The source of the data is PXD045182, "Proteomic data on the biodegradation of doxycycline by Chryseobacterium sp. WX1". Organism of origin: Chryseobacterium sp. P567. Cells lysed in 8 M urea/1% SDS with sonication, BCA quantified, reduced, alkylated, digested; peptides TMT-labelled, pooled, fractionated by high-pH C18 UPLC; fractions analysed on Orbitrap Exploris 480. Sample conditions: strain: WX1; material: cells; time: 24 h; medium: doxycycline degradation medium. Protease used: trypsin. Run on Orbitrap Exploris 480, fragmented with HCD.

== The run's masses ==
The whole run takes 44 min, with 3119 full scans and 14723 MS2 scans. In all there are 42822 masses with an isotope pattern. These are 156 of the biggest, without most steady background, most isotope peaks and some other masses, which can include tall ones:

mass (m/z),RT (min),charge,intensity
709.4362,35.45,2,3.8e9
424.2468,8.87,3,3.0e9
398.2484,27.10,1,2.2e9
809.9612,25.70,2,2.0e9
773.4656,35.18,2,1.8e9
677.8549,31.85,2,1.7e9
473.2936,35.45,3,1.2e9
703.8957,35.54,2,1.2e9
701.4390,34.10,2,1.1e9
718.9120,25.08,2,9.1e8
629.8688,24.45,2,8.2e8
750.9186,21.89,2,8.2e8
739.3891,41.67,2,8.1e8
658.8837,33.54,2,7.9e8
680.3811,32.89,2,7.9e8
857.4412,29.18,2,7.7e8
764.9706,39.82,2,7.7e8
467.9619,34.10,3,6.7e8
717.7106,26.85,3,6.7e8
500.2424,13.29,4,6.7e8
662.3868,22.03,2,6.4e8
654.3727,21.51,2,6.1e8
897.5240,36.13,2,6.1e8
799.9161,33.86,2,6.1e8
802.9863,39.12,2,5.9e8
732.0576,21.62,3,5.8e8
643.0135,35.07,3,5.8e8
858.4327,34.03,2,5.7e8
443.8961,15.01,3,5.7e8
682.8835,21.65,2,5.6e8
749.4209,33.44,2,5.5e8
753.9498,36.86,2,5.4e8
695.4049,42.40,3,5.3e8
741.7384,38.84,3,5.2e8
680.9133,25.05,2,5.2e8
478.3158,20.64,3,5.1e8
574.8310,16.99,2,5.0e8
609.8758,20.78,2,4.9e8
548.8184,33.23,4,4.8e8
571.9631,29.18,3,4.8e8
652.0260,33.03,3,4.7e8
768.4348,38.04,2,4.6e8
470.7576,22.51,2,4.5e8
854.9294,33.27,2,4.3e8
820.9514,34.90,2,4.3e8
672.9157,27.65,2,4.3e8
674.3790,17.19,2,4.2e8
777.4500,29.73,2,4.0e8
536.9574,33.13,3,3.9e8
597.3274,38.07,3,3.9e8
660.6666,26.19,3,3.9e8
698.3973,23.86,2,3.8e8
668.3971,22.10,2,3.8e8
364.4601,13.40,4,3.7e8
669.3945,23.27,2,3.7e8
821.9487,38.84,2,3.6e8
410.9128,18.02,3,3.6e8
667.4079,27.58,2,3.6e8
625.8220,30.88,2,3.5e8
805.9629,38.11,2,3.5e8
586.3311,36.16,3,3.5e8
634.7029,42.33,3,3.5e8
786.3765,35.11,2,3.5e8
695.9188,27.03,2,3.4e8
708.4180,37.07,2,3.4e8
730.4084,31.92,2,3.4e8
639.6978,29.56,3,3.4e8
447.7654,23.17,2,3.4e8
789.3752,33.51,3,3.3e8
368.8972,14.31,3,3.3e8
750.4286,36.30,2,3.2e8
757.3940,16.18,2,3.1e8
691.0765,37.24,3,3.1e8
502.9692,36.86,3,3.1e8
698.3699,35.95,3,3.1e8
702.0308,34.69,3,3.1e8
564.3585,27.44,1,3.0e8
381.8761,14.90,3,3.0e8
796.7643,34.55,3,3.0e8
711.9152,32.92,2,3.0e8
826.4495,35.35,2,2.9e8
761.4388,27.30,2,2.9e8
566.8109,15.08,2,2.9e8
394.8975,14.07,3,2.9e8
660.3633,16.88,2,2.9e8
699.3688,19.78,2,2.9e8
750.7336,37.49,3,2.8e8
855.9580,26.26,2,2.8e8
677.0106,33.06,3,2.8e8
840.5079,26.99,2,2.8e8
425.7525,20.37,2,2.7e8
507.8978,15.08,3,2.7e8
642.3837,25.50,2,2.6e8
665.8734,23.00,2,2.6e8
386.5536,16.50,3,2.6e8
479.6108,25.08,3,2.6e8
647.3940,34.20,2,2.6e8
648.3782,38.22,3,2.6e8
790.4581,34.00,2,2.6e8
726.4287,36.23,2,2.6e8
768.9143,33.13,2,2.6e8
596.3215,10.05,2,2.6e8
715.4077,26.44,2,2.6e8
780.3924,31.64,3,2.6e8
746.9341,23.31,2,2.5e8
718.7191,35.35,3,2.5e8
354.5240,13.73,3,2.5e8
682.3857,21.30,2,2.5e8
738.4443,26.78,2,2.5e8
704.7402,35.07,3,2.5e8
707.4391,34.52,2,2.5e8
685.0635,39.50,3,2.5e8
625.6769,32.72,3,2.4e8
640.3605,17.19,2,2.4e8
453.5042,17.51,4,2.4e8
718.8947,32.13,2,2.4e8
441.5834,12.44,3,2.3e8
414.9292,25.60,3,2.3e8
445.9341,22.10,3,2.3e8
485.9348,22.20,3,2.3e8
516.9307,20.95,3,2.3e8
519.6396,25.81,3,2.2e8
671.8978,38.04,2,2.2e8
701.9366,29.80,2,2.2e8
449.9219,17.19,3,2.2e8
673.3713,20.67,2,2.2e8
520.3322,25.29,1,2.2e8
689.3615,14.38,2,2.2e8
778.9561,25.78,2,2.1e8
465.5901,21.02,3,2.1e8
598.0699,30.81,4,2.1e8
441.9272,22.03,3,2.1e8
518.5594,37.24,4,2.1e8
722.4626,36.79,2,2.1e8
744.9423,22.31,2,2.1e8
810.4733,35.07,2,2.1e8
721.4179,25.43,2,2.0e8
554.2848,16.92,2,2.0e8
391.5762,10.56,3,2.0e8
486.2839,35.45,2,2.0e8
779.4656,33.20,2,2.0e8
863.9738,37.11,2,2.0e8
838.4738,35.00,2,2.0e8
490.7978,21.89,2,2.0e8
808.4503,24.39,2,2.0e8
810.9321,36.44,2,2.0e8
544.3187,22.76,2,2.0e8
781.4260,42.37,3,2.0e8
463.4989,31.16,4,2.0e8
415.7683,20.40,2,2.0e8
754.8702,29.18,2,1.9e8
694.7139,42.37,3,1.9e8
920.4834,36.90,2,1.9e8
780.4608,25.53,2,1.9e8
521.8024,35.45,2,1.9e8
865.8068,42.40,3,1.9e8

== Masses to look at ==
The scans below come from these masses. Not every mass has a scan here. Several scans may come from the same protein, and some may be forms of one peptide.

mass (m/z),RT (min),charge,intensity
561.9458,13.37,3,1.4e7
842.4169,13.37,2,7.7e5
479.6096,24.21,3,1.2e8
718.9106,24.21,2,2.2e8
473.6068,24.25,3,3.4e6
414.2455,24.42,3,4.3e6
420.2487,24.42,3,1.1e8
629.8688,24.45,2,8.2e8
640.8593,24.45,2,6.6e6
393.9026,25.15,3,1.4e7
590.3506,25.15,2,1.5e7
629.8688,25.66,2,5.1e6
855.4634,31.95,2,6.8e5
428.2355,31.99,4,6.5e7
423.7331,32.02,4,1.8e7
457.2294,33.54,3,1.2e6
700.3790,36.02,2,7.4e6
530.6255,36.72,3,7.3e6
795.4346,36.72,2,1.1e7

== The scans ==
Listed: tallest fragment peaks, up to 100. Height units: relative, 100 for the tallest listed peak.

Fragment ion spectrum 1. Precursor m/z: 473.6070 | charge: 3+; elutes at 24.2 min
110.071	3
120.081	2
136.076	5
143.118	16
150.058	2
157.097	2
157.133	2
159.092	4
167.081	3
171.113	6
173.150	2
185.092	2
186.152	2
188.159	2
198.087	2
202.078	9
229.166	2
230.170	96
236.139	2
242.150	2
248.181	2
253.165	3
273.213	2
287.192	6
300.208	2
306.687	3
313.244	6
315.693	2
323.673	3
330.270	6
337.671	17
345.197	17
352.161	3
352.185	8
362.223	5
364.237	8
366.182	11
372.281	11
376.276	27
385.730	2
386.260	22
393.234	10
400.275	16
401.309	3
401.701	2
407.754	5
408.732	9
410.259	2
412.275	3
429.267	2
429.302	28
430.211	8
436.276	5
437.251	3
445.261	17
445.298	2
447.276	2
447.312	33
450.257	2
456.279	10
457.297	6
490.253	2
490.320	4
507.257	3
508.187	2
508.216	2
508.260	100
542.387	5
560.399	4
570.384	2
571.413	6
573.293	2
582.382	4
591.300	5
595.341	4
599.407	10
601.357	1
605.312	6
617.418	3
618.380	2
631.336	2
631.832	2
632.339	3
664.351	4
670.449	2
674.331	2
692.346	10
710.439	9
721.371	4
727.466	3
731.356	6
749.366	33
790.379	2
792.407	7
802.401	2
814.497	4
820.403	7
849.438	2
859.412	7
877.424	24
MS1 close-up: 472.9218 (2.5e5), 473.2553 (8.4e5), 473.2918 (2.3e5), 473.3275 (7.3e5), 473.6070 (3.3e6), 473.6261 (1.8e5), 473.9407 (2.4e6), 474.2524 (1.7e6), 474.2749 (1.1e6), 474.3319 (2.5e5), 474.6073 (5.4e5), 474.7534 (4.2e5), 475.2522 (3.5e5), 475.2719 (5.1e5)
Labelled peaks: no ion series assigned
Candidates: unknown

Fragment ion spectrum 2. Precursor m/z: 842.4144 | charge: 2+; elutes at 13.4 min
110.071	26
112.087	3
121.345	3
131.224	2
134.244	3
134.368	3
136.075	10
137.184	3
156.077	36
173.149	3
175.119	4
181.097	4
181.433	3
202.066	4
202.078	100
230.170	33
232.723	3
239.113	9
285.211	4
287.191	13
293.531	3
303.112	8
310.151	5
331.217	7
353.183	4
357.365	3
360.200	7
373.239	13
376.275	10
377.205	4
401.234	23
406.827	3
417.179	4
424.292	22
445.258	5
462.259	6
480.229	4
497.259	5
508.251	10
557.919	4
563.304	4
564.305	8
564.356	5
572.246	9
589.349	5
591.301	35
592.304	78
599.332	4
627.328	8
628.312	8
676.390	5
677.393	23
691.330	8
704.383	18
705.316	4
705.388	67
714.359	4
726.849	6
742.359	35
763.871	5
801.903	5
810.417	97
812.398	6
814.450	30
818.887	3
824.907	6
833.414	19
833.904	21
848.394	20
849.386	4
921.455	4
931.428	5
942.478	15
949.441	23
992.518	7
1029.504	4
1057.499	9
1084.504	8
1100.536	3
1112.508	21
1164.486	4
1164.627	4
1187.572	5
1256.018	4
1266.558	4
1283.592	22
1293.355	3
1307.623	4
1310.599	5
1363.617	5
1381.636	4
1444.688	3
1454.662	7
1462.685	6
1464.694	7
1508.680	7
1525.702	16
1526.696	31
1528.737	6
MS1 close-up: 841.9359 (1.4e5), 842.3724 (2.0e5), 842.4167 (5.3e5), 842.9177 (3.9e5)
Labelled peaks: 175.119: y1 +R, 360.200: y4 +GAG, 497.259: y5 +H, 742.359: y8 +SAS, 1057.499: y11 +SLN(deam), 1283.592: y13 +PE, 287.191: b1 +(tmt)-G, 401.234: b2 +N, 627.328: b4 +PE, 714.359: b5 +S, 942.478: b7 +LN(deam), 1029.504: b8 +S, 1100.536: b9 +A, 1187.572: b10 +S, 691.330: b12^2 +HG, 726.849: b13^2 +A, 480.229: y5-NH3, 1266.558: y13-NH3, 810.417: b6-NH3, 373.239: a2, 599.332: a4, 833.414: p-H2O^2, 833.904: p-NH3^2, 110.071: imm(H), 112.087: imm(R-NH3), 230.170: cleaved tag
Candidates:
1) (tmt)-GNPESLN(deam)SASHGAGR | near certain
Source protein: 3'-phosphate/5'-hydroxy nucleic acid ligase (EU348_13455, A0A411DPA7, Chryseobacterium indologenes)

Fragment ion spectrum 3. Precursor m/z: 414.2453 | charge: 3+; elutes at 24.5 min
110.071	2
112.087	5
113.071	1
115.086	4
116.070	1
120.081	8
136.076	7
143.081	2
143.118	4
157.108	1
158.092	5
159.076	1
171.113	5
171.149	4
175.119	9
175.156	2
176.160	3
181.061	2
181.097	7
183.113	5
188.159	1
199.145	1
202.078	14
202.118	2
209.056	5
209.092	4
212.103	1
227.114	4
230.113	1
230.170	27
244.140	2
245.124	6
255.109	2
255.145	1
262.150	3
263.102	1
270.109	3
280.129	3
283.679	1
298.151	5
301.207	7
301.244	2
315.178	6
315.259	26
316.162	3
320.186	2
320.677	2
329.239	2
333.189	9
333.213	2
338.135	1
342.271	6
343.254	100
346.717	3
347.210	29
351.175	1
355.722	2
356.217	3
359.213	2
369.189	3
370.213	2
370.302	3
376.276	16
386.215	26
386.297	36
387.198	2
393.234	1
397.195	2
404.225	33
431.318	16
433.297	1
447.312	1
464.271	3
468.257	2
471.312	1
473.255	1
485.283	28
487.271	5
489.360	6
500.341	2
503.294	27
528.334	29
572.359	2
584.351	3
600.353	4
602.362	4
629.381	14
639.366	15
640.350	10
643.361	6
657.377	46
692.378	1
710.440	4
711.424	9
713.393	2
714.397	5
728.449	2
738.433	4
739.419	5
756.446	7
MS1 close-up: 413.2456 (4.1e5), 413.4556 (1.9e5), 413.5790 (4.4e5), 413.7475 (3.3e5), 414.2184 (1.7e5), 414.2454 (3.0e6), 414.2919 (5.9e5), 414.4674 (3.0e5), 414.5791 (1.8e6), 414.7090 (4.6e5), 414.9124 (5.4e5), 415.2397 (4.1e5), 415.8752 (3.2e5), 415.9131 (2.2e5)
Labelled peaks: no ion series assigned
Candidates: unassigned

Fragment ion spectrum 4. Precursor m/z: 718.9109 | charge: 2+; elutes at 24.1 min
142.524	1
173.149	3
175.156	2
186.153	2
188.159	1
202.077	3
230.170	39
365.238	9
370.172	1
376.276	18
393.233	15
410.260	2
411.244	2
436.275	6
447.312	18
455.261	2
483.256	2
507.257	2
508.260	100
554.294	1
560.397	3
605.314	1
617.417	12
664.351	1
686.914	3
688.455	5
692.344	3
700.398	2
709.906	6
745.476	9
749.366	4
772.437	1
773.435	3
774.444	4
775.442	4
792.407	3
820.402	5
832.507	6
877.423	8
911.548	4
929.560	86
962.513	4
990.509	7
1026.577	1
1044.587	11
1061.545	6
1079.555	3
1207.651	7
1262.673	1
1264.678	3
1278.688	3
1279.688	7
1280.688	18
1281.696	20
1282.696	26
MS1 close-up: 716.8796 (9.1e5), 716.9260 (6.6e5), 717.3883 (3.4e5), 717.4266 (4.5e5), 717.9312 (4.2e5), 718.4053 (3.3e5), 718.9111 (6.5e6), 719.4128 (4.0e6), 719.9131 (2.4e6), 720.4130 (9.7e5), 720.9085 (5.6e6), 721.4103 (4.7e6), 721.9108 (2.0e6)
Labelled peaks: 376.276: y1 +K(tmt), 447.312: y2 +A, 560.397: y3 +I, 617.417: y4 +G, 688.455: y5 +A, 745.476: y6 +G, 832.507: y7 +S, 929.560: y8 +P, 1044.587: y9 +D, 393.233: b1 +(tmt)-Y, 508.260: b2 +D, 605.314: b3 +P, 692.344: b4 +S, 749.366: b5 +G, 820.402: b6 +A, 877.423: b7 +G, 990.509: b8 +I, 1061.545: b9 +A, 911.548: y8-H2O, 1026.577: y9-H2O, 365.238: a1, 664.351: a4, 792.407: a6, 962.513: a8, 709.906: p-H2O^2, 370.172: int PSGAG, 483.256: int PSGAGI, 230.170: cleaved tag
Candidates:
1) (tmt)-YDPSGAGIAK(tmt) | near certain
Source protein: Polyisoprenoid-binding protein (EU348_06245, A0A411DKB9, Chryseobacterium indologenes)

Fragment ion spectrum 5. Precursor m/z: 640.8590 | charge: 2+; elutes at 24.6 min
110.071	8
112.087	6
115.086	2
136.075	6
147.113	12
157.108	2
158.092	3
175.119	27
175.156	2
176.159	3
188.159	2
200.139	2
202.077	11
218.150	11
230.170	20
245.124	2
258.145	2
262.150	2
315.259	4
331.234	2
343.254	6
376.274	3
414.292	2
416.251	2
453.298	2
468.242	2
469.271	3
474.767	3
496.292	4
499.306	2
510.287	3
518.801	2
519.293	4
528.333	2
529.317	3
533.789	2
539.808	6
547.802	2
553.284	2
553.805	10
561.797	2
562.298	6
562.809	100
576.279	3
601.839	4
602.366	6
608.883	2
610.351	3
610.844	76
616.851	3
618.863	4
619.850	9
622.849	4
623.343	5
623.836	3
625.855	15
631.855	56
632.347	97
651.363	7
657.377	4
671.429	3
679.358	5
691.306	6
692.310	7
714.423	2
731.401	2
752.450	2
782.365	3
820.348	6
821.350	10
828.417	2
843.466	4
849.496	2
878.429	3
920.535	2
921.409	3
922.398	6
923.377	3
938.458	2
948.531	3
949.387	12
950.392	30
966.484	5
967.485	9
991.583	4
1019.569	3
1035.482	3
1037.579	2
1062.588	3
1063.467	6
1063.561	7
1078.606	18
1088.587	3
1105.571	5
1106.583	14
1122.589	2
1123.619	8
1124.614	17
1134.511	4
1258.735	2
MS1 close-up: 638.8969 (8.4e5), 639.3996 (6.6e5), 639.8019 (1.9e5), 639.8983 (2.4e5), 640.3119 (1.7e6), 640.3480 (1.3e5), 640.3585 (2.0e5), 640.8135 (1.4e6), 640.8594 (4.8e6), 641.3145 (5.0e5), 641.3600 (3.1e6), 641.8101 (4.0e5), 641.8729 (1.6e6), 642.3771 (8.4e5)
Labelled peaks: 175.119: y1 +R, 262.150: y2 +S, 602.366: y6, 938.458: y9 +ANE(na), 343.254: b1 +(tmt)-L, 414.292: b2 +A, 528.333: b3 +N, 679.358: b4 +E(na), 948.531: b7 +VVA, 1019.569: b8 +A, 157.108: y1-H2O, 158.092: y1-NH3, 245.124: y2-NH3, 1088.587: b9-H2O, 315.259: a1, 651.363: a4, 920.535: a7, 631.855: p-H2O^2, 632.347: p-NH3^2, 112.087: imm(R-NH3), 230.170: cleaved tag
Candidates:
1) (tmt)-LANEVVAASR with a sodium ion in place of a proton (+21.982 Da) (unlocalised) | likely
Source protein: Small ribosomal subunit protein uS7 (rpsG, A0A1Z3W7D7, Chryseobacterium indologenes), if the peptide is right

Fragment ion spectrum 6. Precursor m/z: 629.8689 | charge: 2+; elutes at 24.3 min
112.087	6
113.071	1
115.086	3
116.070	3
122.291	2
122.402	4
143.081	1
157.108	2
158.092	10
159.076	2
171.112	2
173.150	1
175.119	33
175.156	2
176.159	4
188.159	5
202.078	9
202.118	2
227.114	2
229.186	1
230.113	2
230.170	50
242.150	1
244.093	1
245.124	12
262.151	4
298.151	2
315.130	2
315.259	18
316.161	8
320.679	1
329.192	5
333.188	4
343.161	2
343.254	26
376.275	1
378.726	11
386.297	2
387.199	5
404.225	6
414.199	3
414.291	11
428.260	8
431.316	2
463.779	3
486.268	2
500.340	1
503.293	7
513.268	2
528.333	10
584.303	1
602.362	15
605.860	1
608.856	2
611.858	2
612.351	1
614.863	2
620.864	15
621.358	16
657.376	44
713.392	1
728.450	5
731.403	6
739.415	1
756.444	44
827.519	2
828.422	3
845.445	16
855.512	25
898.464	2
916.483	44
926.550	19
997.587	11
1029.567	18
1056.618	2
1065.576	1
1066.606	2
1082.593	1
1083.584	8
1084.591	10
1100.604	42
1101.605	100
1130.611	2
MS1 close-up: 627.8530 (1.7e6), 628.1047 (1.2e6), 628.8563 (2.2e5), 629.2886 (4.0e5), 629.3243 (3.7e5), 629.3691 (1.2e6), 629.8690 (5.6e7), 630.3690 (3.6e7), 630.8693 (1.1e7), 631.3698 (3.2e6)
Labelled peaks: 175.119: y1 +R, 262.151: y2 +S, 333.188: y3 +A, 404.225: y4 +A, 503.293: y5 +V, 602.362: y6 +V, 731.403: y7 +E, 845.445: y8 +N, 916.483: y9 +A, 343.254: b1 +(tmt)-L, 414.291: b2 +A, 528.333: b3 +N, 657.376: b4 +E, 756.444: b5 +V, 855.512: b6 +V, 926.550: b7 +A, 997.587: b8 +A, 157.108: y1-H2O, 158.092: y1-NH3, 245.124: y2-NH3, 316.161: y3-NH3, 387.199: y4-NH3, 486.268: y5-NH3, 713.392: y7-H2O, 828.422: y8-NH3, 739.415: b5-NH3, 1066.606: b9-H2O, 315.259: a1, 386.297: a2, 500.340: a3, 728.450: a5, 827.519: a6, 620.864: p-H2O^2, 621.358: p-NH3^2, 115.086: int AA-CO, 143.081: int AA, 159.076: int AS, 171.112: int VA, 230.113: int AAS, 242.150: int VAA, 244.093: int NE, 315.130: int ANE, 343.161: int NEV, 414.199: int ANEV, 112.087: imm(R-NH3), 230.170: cleaved tag
Candidates:
1) (tmt)-LANEVVAASR | near certain
Source protein: Small ribosomal subunit protein uS7 (rpsG, A0A1Z3W7D7, Chryseobacterium indologenes)

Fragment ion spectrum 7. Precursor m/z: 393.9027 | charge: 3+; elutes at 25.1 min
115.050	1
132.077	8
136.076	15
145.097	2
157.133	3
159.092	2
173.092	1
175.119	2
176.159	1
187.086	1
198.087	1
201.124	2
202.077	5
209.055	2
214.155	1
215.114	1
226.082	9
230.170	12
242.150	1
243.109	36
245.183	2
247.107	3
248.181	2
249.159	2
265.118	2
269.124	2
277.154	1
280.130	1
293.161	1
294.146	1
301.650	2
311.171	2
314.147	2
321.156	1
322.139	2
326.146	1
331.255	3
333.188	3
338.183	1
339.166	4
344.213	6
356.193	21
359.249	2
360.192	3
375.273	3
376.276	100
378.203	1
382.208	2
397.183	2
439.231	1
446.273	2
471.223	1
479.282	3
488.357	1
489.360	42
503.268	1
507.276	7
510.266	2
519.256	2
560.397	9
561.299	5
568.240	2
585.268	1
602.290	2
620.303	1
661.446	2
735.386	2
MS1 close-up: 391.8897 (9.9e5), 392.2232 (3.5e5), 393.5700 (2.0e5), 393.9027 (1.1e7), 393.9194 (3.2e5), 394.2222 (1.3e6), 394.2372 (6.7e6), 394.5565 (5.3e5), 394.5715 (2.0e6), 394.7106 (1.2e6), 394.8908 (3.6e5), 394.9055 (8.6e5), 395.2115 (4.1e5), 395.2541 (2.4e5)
Labelled peaks: 376.276: y1 +K(tmt), 489.360: y2 +L, 245.183: y2^2, 560.397: y3 +A, 661.446: y4 +T, 243.109: b2 +NQ, 356.193: b3 +L, 519.256: b4 +Y, 620.303: b5 +T, 359.249: y1-NH3, 226.082: b2-NH3, 338.183: b3-H2O, 339.166: b3-NH3, 602.290: b5-H2O, 215.114: a2, 145.097: int TA-CO, 173.092: int TA, 214.155: int QL-CO, 242.150: int QL, 247.107: int YT-H2O, 249.159: int LY-CO, 265.118: int YT, 277.154: int LY, 360.192: int LYT-H2O, 378.203: int LYT, 136.076: imm(Y), 230.170: cleaved tag
Candidates:
1) NQLYTALK(tmt) | near certain
Source protein: 3'-phosphate/5'-hydroxy nucleic acid ligase (EU348_13455, A0A411DPA7, Chryseobacterium indologenes)

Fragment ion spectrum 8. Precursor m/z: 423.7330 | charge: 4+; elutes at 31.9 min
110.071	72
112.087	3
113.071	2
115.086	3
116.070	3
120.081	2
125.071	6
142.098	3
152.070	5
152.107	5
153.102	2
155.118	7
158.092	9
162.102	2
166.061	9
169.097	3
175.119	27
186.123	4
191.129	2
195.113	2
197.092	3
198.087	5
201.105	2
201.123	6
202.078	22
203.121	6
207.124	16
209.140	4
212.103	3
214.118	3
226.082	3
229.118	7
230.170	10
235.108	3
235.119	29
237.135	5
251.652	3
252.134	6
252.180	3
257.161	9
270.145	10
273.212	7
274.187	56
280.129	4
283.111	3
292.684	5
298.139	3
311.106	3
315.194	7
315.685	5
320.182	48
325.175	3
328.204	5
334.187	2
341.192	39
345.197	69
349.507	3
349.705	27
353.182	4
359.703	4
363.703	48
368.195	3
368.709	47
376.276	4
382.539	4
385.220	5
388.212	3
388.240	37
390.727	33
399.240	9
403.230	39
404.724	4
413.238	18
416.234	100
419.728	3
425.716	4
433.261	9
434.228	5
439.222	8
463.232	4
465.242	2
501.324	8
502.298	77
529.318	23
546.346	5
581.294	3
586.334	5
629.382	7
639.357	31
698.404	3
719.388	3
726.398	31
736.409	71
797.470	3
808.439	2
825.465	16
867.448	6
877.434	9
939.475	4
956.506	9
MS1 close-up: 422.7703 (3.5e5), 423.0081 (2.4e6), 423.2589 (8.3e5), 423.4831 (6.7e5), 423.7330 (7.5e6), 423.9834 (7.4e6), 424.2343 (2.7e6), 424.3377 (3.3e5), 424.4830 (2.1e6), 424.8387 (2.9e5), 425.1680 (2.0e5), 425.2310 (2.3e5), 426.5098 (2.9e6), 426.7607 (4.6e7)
Labelled peaks: 175.119: y1 +R, 274.187: y2 +V, 403.230: y3 +E, 502.298: y4 +V, 251.652: y4^2, 639.357: y5 +H, 320.182: y5^2, 736.409: y6 +P, 368.709: y6^2, 867.448: y7 +M, 434.228: y7^2, 345.197: b1 +(tmt)-D, 416.234: b2 +A, 529.318: b3 +L, 726.398: b5 +T(-h2o)N, 825.465: b6 +V, 956.506: b7 +M, 158.092: y1-NH3, 257.161: y2-NH3, 385.220: y3-H2O, 719.388: y6-NH3, 359.703: y6-H2O^2, 425.716: y7-NH3^2, 808.439: b6-NH3, 939.475: b7-NH3, 388.240: a2, 501.324: a3, 698.404: a5, 797.470: a6, 186.123: int NV-CO, 198.087: int T(-h2o)N, 201.123: int VE-CO, 207.124: int PH-CO, 209.140: int HV-CO, 214.118: int NV, 229.118: int VE, 235.119: int PH, 237.135: int HV, 334.187: int PHV, 463.232: int PHVE, 110.071: imm(H), 112.087: imm(R-NH3), 230.170: cleaved tag
Candidates:
1) (tmt)-DALT(-h2o)NVMPHVEVR | very likely
Source protein: Small ribosomal subunit protein uS7 (rpsG, A0A1Z3W7D7, Chryseobacterium indologenes)

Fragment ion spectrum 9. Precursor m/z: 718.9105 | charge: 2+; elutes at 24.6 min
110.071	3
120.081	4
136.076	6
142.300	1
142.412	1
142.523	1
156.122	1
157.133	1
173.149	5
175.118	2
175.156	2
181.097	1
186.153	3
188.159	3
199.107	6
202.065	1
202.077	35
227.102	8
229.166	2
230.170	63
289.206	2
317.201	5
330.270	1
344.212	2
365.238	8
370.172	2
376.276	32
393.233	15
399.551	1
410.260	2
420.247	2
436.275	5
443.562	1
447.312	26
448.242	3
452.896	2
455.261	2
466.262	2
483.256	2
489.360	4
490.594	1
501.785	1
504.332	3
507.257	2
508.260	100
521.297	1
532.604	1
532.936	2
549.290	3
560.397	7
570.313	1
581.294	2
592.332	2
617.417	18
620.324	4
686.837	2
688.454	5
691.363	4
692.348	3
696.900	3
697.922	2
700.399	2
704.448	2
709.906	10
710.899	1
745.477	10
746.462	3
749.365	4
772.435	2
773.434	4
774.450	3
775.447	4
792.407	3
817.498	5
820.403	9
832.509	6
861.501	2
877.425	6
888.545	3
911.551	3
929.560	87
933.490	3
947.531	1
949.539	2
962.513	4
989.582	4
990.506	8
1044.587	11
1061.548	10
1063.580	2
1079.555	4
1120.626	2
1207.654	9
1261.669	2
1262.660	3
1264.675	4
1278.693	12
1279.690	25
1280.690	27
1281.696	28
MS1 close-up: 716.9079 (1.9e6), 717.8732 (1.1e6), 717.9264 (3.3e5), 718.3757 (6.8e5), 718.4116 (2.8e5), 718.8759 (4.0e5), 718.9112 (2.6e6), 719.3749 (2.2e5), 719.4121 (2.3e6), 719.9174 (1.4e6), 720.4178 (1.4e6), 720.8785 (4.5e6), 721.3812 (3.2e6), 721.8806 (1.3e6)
The same precursor as scan 4. Recurring here: that scan's y2, y3, y4, y5, y6, y7, y8 and y9.
Labelled peaks: 376.276: y1 +K(tmt), 447.312: y2 +A, 560.397: y3 +I, 617.417: y4 +G, 688.454: y5 +A, 745.477: y6 +G, 832.509: y7 +S, 929.560: y8 +P, 1044.587: y9 +D, 393.233: b1 +(tmt)-Y, 508.260: b2 +D, 692.348: b4 +PS, 749.365: b5 +G, 820.403: b6 +A, 877.425: b7 +G, 990.506: b8 +I, 1061.548: b9 +A, 911.551: y8-H2O, 365.238: a1, 792.407: a6, 962.513: a8, 709.906: p-H2O^2, 370.172: int PSGAG, 483.256: int PSGAGI, 136.076: imm(Y), 230.170: cleaved tag
Candidates:
1) (tmt)-YDPSGAGIAK(tmt) | near certain
Source protein: Polyisoprenoid-binding protein (EU348_06245, A0A411DKB9, Chryseobacterium indologenes)
Likely interfering peptide: (tmt)-SMTAAELQK(tmt) [z=2] - 448.242: b2, 504.332: y2, 549.290: b3, 620.324: b4, 691.363: b5, 746.462: y4, 817.498: y5, 933.490: b7, 989.582: y7, 1120.626: y8

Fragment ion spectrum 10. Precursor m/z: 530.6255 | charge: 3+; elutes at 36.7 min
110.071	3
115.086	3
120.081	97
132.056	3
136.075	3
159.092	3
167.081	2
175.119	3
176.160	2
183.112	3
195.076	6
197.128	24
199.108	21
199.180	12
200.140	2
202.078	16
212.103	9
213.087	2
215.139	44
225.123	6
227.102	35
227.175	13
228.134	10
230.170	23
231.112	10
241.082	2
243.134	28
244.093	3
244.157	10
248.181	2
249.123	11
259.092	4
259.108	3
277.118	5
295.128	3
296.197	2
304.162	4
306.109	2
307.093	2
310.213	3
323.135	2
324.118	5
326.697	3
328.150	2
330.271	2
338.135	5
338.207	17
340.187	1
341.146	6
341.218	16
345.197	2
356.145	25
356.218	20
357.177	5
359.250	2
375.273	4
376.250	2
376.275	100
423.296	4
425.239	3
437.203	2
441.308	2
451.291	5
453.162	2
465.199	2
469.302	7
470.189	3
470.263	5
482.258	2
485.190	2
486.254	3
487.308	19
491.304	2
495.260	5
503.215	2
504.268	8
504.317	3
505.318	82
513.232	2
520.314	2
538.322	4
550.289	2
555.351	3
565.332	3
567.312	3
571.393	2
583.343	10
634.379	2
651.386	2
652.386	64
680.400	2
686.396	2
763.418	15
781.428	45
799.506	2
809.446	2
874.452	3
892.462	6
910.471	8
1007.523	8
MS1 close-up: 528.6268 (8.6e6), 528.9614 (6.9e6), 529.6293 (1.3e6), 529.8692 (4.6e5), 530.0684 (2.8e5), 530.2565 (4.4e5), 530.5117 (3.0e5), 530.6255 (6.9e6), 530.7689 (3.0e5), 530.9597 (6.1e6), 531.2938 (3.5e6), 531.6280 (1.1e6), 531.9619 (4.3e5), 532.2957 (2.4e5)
Labelled peaks: 376.275: y1 +K(tmt), 505.318: y2 +E, 652.386: y3 +F, 326.697: y3^2, 781.428: y4 +E, 910.471: y5 +E, 1007.523: y6 +P, 504.268: y6^2, 243.134: b2 +EI, 356.218: b3 +L, 469.302: b4 +L, 583.343: b5 +N, 680.400: b6 +P, 809.446: b7 +E, 359.250: y1-NH3, 487.308: y2-H2O, 244.157: y2-H2O^2, 634.379: y3-H2O, 763.418: y4-H2O, 892.462: y5-H2O, 495.260: y6-H2O^2, 225.123: b2-H2O, 338.207: b3-H2O, 451.291: b4-H2O, 565.332: b5-H2O, 215.139: a2, 441.308: a4, 555.351: a5, 199.108: int PE-CO, 199.180: int IL-CO, 200.140: int LN-CO, 212.103: int NP, 227.102: int PE, 227.175: int IL, 228.134: int LN, 241.082: int EE-H2O, 249.123: int EF-CO, 259.092: int EE, 259.108: int EF-H2O, 277.118: int EF, 323.135: int NPE-H2O, 338.135: int PEE-H2O, 341.146: int NPE, 341.218: int LLN, 356.145: int PEE, 470.189: int NPEE, 503.215: int PEEF, 120.081: imm(F), 230.170: cleaved tag
Candidates:
1) EILLNPEEFEK(tmt) | near certain
Source protein: 3'-phosphate/5'-hydroxy nucleic acid ligase (EU348_13455, A0A411DPA7, Chryseobacterium indologenes)

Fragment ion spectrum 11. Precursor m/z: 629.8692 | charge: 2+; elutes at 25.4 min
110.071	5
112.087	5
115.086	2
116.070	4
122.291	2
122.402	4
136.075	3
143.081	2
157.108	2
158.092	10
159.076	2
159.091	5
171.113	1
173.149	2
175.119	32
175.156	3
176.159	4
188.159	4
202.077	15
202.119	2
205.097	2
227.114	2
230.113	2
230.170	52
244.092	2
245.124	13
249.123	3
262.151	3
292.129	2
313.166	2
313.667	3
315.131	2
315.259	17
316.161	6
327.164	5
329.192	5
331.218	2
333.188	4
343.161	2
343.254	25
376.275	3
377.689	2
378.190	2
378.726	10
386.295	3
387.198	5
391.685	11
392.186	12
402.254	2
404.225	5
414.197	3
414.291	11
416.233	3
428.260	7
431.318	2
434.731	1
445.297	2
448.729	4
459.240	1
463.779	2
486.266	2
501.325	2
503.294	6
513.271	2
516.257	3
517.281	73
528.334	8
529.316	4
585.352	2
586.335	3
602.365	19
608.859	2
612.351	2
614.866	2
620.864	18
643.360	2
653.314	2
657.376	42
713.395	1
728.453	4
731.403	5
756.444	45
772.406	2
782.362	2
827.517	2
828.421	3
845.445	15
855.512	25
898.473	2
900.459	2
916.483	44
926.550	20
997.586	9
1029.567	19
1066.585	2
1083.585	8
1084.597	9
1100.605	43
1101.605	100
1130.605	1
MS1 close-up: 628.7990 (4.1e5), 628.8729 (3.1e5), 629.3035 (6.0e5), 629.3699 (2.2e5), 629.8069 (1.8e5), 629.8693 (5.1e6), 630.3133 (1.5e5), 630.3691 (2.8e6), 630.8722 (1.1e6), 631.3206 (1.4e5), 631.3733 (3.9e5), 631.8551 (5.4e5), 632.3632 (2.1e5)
Same precursor as scan 6. Shared peaks include scan 6's y2, y3, y4, y5, y6, y7, y8 and y9.
Labelled peaks: 175.119: y1 +R, 262.151: y2 +S, 333.188: y3 +A, 404.225: y4 +A, 503.294: y5 +V, 602.365: y6 +V, 731.403: y7 +E, 845.445: y8 +N, 916.483: y9 +A, 343.254: b1 +(tmt)-L, 414.291: b2 +A, 528.334: b3 +N, 657.376: b4 +E, 756.444: b5 +V, 855.512: b6 +V, 926.550: b7 +A, 997.586: b8 +A, 157.108: y1-H2O, 158.092: y1-NH3, 245.124: y2-NH3, 316.161: y3-NH3, 387.198: y4-NH3, 486.266: y5-NH3, 713.395: y7-H2O, 828.421: y8-NH3, 898.473: y9-H2O, 315.259: a1, 386.295: a2, 728.453: a5, 827.517: a6, 620.864: p-H2O^2, 115.086: int AA-CO, 143.081: int AA, 159.076: int AS, 171.113: int VA, 230.113: int AAS, 244.092: int NE, 315.131: int ANE, 343.161: int NEV, 414.197: int ANEV, 112.087: imm(R-NH3), 230.170: cleaved tag
Candidates:
1) (tmt)-LANEVVAASR | near certain
Source protein: Small ribosomal subunit protein uS7 (rpsG, A0A1Z3W7D7, Chryseobacterium indologenes)

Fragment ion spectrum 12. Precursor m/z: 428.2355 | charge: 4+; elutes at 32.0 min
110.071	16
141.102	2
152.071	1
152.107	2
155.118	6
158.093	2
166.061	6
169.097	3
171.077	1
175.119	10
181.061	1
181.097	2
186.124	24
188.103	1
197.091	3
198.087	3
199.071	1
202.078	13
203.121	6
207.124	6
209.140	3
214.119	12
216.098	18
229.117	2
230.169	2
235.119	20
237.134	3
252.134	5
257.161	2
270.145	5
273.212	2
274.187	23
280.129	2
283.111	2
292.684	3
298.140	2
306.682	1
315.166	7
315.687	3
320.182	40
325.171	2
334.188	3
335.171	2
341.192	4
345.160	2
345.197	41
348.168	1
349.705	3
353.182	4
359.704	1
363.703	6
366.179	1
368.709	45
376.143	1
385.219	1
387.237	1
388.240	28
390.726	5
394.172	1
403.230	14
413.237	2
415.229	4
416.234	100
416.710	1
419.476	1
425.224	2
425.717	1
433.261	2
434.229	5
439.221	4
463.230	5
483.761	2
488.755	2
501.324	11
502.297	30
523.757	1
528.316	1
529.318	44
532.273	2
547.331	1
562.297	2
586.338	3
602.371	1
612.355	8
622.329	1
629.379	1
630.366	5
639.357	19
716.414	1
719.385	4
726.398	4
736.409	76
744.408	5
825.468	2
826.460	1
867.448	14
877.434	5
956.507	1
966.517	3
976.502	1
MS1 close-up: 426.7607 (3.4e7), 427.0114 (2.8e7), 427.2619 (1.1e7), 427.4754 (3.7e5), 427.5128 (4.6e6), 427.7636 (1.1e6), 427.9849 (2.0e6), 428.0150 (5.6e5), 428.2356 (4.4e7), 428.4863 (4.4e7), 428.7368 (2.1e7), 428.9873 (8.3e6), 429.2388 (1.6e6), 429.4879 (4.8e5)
Against scan 8, this peptide measures about 18.01 Da heavier. Shared peaks include that scan's y3, y4, y5, y5^2, y6, y6^2, y7 and y7^2. Moved by the same mass: that scan's b5 to 744.408.
Labelled peaks: 175.119: y1 +R, 274.187: y2 +V, 403.230: y3 +E, 502.297: y4 +V, 639.357: y5 +H, 320.182: y5^2, 736.409: y6 +P, 368.709: y6^2, 867.448: y7 +M, 434.229: y7^2, 966.517: y8 +V, 483.761: y8^2, 345.197: b1 +(tmt)-D, 416.234: b2 +A, 529.318: b3 +L, 630.366: b4 +T, 744.408: b5 +N, 158.093: y1-NH3, 257.161: y2-NH3, 385.219: y3-H2O, 622.329: y5-NH3, 719.385: y6-NH3, 359.704: y6-H2O^2, 425.224: y7-H2O^2, 425.717: y7-NH3^2, 532.273: y9-NH3^2, 612.355: b4-H2O, 726.398: b5-H2O, 825.468: b6-H2O, 956.507: b7-H2O, 388.240: a2, 501.324: a3, 602.371: a4, 716.414: a5, 186.124: int NV-CO, 188.103: int TN-CO, 198.087: int TN-H2O, 207.124: int PH-CO, 209.140: int HV-CO, 214.119: int NV, 216.098: int TN, 229.117: int VE, 235.119: int PH, 237.134: int HV, 315.166: int TNV, 334.188: int PHV, 345.160: int NVM, 348.168: int HVE-H2O, 366.179: int HVE, 463.230: int PHVE, 562.297: int PHVEV, 110.071: imm(H), 230.169: cleaved tag
Candidates:
1) (tmt)-DALTNVMPHVEVR | near certain
Source protein: Small ribosomal subunit protein uS7 (rpsG, A0A1Z3W7D7, Chryseobacterium indologenes)

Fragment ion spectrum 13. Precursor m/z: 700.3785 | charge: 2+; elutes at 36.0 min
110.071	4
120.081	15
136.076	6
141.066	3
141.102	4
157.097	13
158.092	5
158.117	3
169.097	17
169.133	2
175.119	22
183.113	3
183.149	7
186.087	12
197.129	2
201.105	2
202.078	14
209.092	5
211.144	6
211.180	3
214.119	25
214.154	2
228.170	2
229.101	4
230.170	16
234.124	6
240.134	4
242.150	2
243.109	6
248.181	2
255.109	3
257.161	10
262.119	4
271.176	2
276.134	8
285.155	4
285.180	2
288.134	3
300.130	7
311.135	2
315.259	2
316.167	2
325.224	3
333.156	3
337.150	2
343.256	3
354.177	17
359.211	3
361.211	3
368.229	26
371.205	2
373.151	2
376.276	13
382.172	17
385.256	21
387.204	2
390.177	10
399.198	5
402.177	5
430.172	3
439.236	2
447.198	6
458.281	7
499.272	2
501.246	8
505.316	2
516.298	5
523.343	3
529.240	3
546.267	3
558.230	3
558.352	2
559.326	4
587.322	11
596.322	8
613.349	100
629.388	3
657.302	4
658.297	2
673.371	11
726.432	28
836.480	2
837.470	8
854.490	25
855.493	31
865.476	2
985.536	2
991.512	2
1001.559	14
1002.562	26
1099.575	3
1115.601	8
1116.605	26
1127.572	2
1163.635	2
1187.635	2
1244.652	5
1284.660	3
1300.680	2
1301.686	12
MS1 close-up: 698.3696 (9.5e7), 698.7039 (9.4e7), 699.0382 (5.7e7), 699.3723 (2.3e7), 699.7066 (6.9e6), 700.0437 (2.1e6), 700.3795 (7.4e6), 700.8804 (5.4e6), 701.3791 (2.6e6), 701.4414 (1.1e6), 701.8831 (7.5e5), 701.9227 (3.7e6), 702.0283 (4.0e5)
Labelled peaks: 175.119: y1 +R, 385.256: y3 +PI, 516.298: y4 +M, 613.349: y5 +P, 726.432: y6 +I, 854.490: y7 +Q, 1001.559: y8 +F, 1115.601: y9 +N, 1300.680: y12 +GGA, 157.097: b2 +VG, 214.119: b3 +G, 285.155: b4 +A, 399.198: b5 +N, 546.267: b6 +F, 158.092: y1-NH3, 271.176: y2-NH3, 368.229: y3-NH3, 499.272: y4-NH3, 596.322: y5-NH3, 837.470: y7-NH3, 382.172: b5-NH3, 529.240: b6-NH3, 657.302: b7-NH3, 257.161: a4, 371.205: a5, 183.149: int IP-CO, 186.087: int AN, 201.105: int PM-CO, 211.144: int IP, 214.154: int QI-CO, 229.101: int PM, 234.124: int NF-CO, 242.150: int QI, 243.109: int GAN, 262.119: int NF, 276.134: int FQ, 300.130: int GGAN, 333.156: int ANF, 390.177: int NFQ, 439.236: int IPMP, 120.081: imm(F)
Candidates:
1) VGGANFQIPMPIR | near certain
Source protein: Small ribosomal subunit protein uS7 (rpsG, A0A1Z3W7D7, Chryseobacterium indologenes)

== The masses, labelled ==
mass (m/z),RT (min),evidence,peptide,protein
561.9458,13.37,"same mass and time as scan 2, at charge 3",(tmt)-GNPESLN(deam)SASHGAGR,3'-phosphate/5'-hydroxy nucleic acid ligase (A0A411DPA7)
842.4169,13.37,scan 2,(tmt)-GNPESLN(deam)SASHGAGR,3'-phosphate/5'-hydroxy nucleic acid ligase (A0A411DPA7)
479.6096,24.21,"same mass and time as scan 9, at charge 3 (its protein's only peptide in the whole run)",(tmt)-YDPSGAGIAK(tmt),Polyisoprenoid-binding protein (A0A411DKB9) (rests on one peptide)
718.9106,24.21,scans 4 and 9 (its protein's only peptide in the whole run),(tmt)-YDPSGAGIAK(tmt),Polyisoprenoid-binding protein (A0A411DKB9) (rests on one peptide)
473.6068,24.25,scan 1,not assigned,-
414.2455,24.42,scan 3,not assigned,-
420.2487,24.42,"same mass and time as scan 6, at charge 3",(tmt)-LANEVVAASR,rpsG
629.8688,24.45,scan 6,(tmt)-LANEVVAASR,rpsG
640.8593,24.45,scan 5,"(tmt)-LANEVVAASR and a sodium ion in place of a proton (+21.982 Da), position not fixed by the fragments (uncertain)","rpsG, if the peptide is right"
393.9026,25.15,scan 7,NQLYTALK(tmt),3'-phosphate/5'-hydroxy nucleic acid ligase (A0A411DPA7)
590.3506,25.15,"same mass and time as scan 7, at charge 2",NQLYTALK(tmt),3'-phosphate/5'-hydroxy nucleic acid ligase (A0A411DPA7)
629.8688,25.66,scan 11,(tmt)-LANEVVAASR,rpsG
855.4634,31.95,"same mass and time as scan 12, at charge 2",(tmt)-DALTNVMPHVEVR,rpsG
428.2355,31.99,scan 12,(tmt)-DALTNVMPHVEVR,rpsG
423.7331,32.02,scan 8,(tmt)-DALT(-h2o)NVMPHVEVR,rpsG
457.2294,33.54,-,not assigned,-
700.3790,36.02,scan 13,VGGANFQIPMPIR,rpsG
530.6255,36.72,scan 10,EILLNPEEFEK(tmt),3'-phosphate/5'-hydroxy nucleic acid ligase (A0A411DPA7)
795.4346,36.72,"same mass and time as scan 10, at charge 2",EILLNPEEFEK(tmt),3'-phosphate/5'-hydroxy nucleic acid ligase (A0A411DPA7)

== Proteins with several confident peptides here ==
- Scans 2, 7 and 10: 3 peptides of 3'-phosphate/5'-hydroxy nucleic acid ligase (EU348_13455, A0A411DPA7, Chryseobacterium indologenes). These scans cover residues 47-57, 99-106 and 381-395 of its 463 residues.
- Scans 6, 8, 11, 12 and 13: 3 peptides of Small ribosomal subunit protein uS7 (rpsG, A0A1Z3W7D7, Chryseobacterium indologenes). These scans cover residues 66-78, 82-94 and 122-131 of its 158 residues. Scan 5 may belong here too.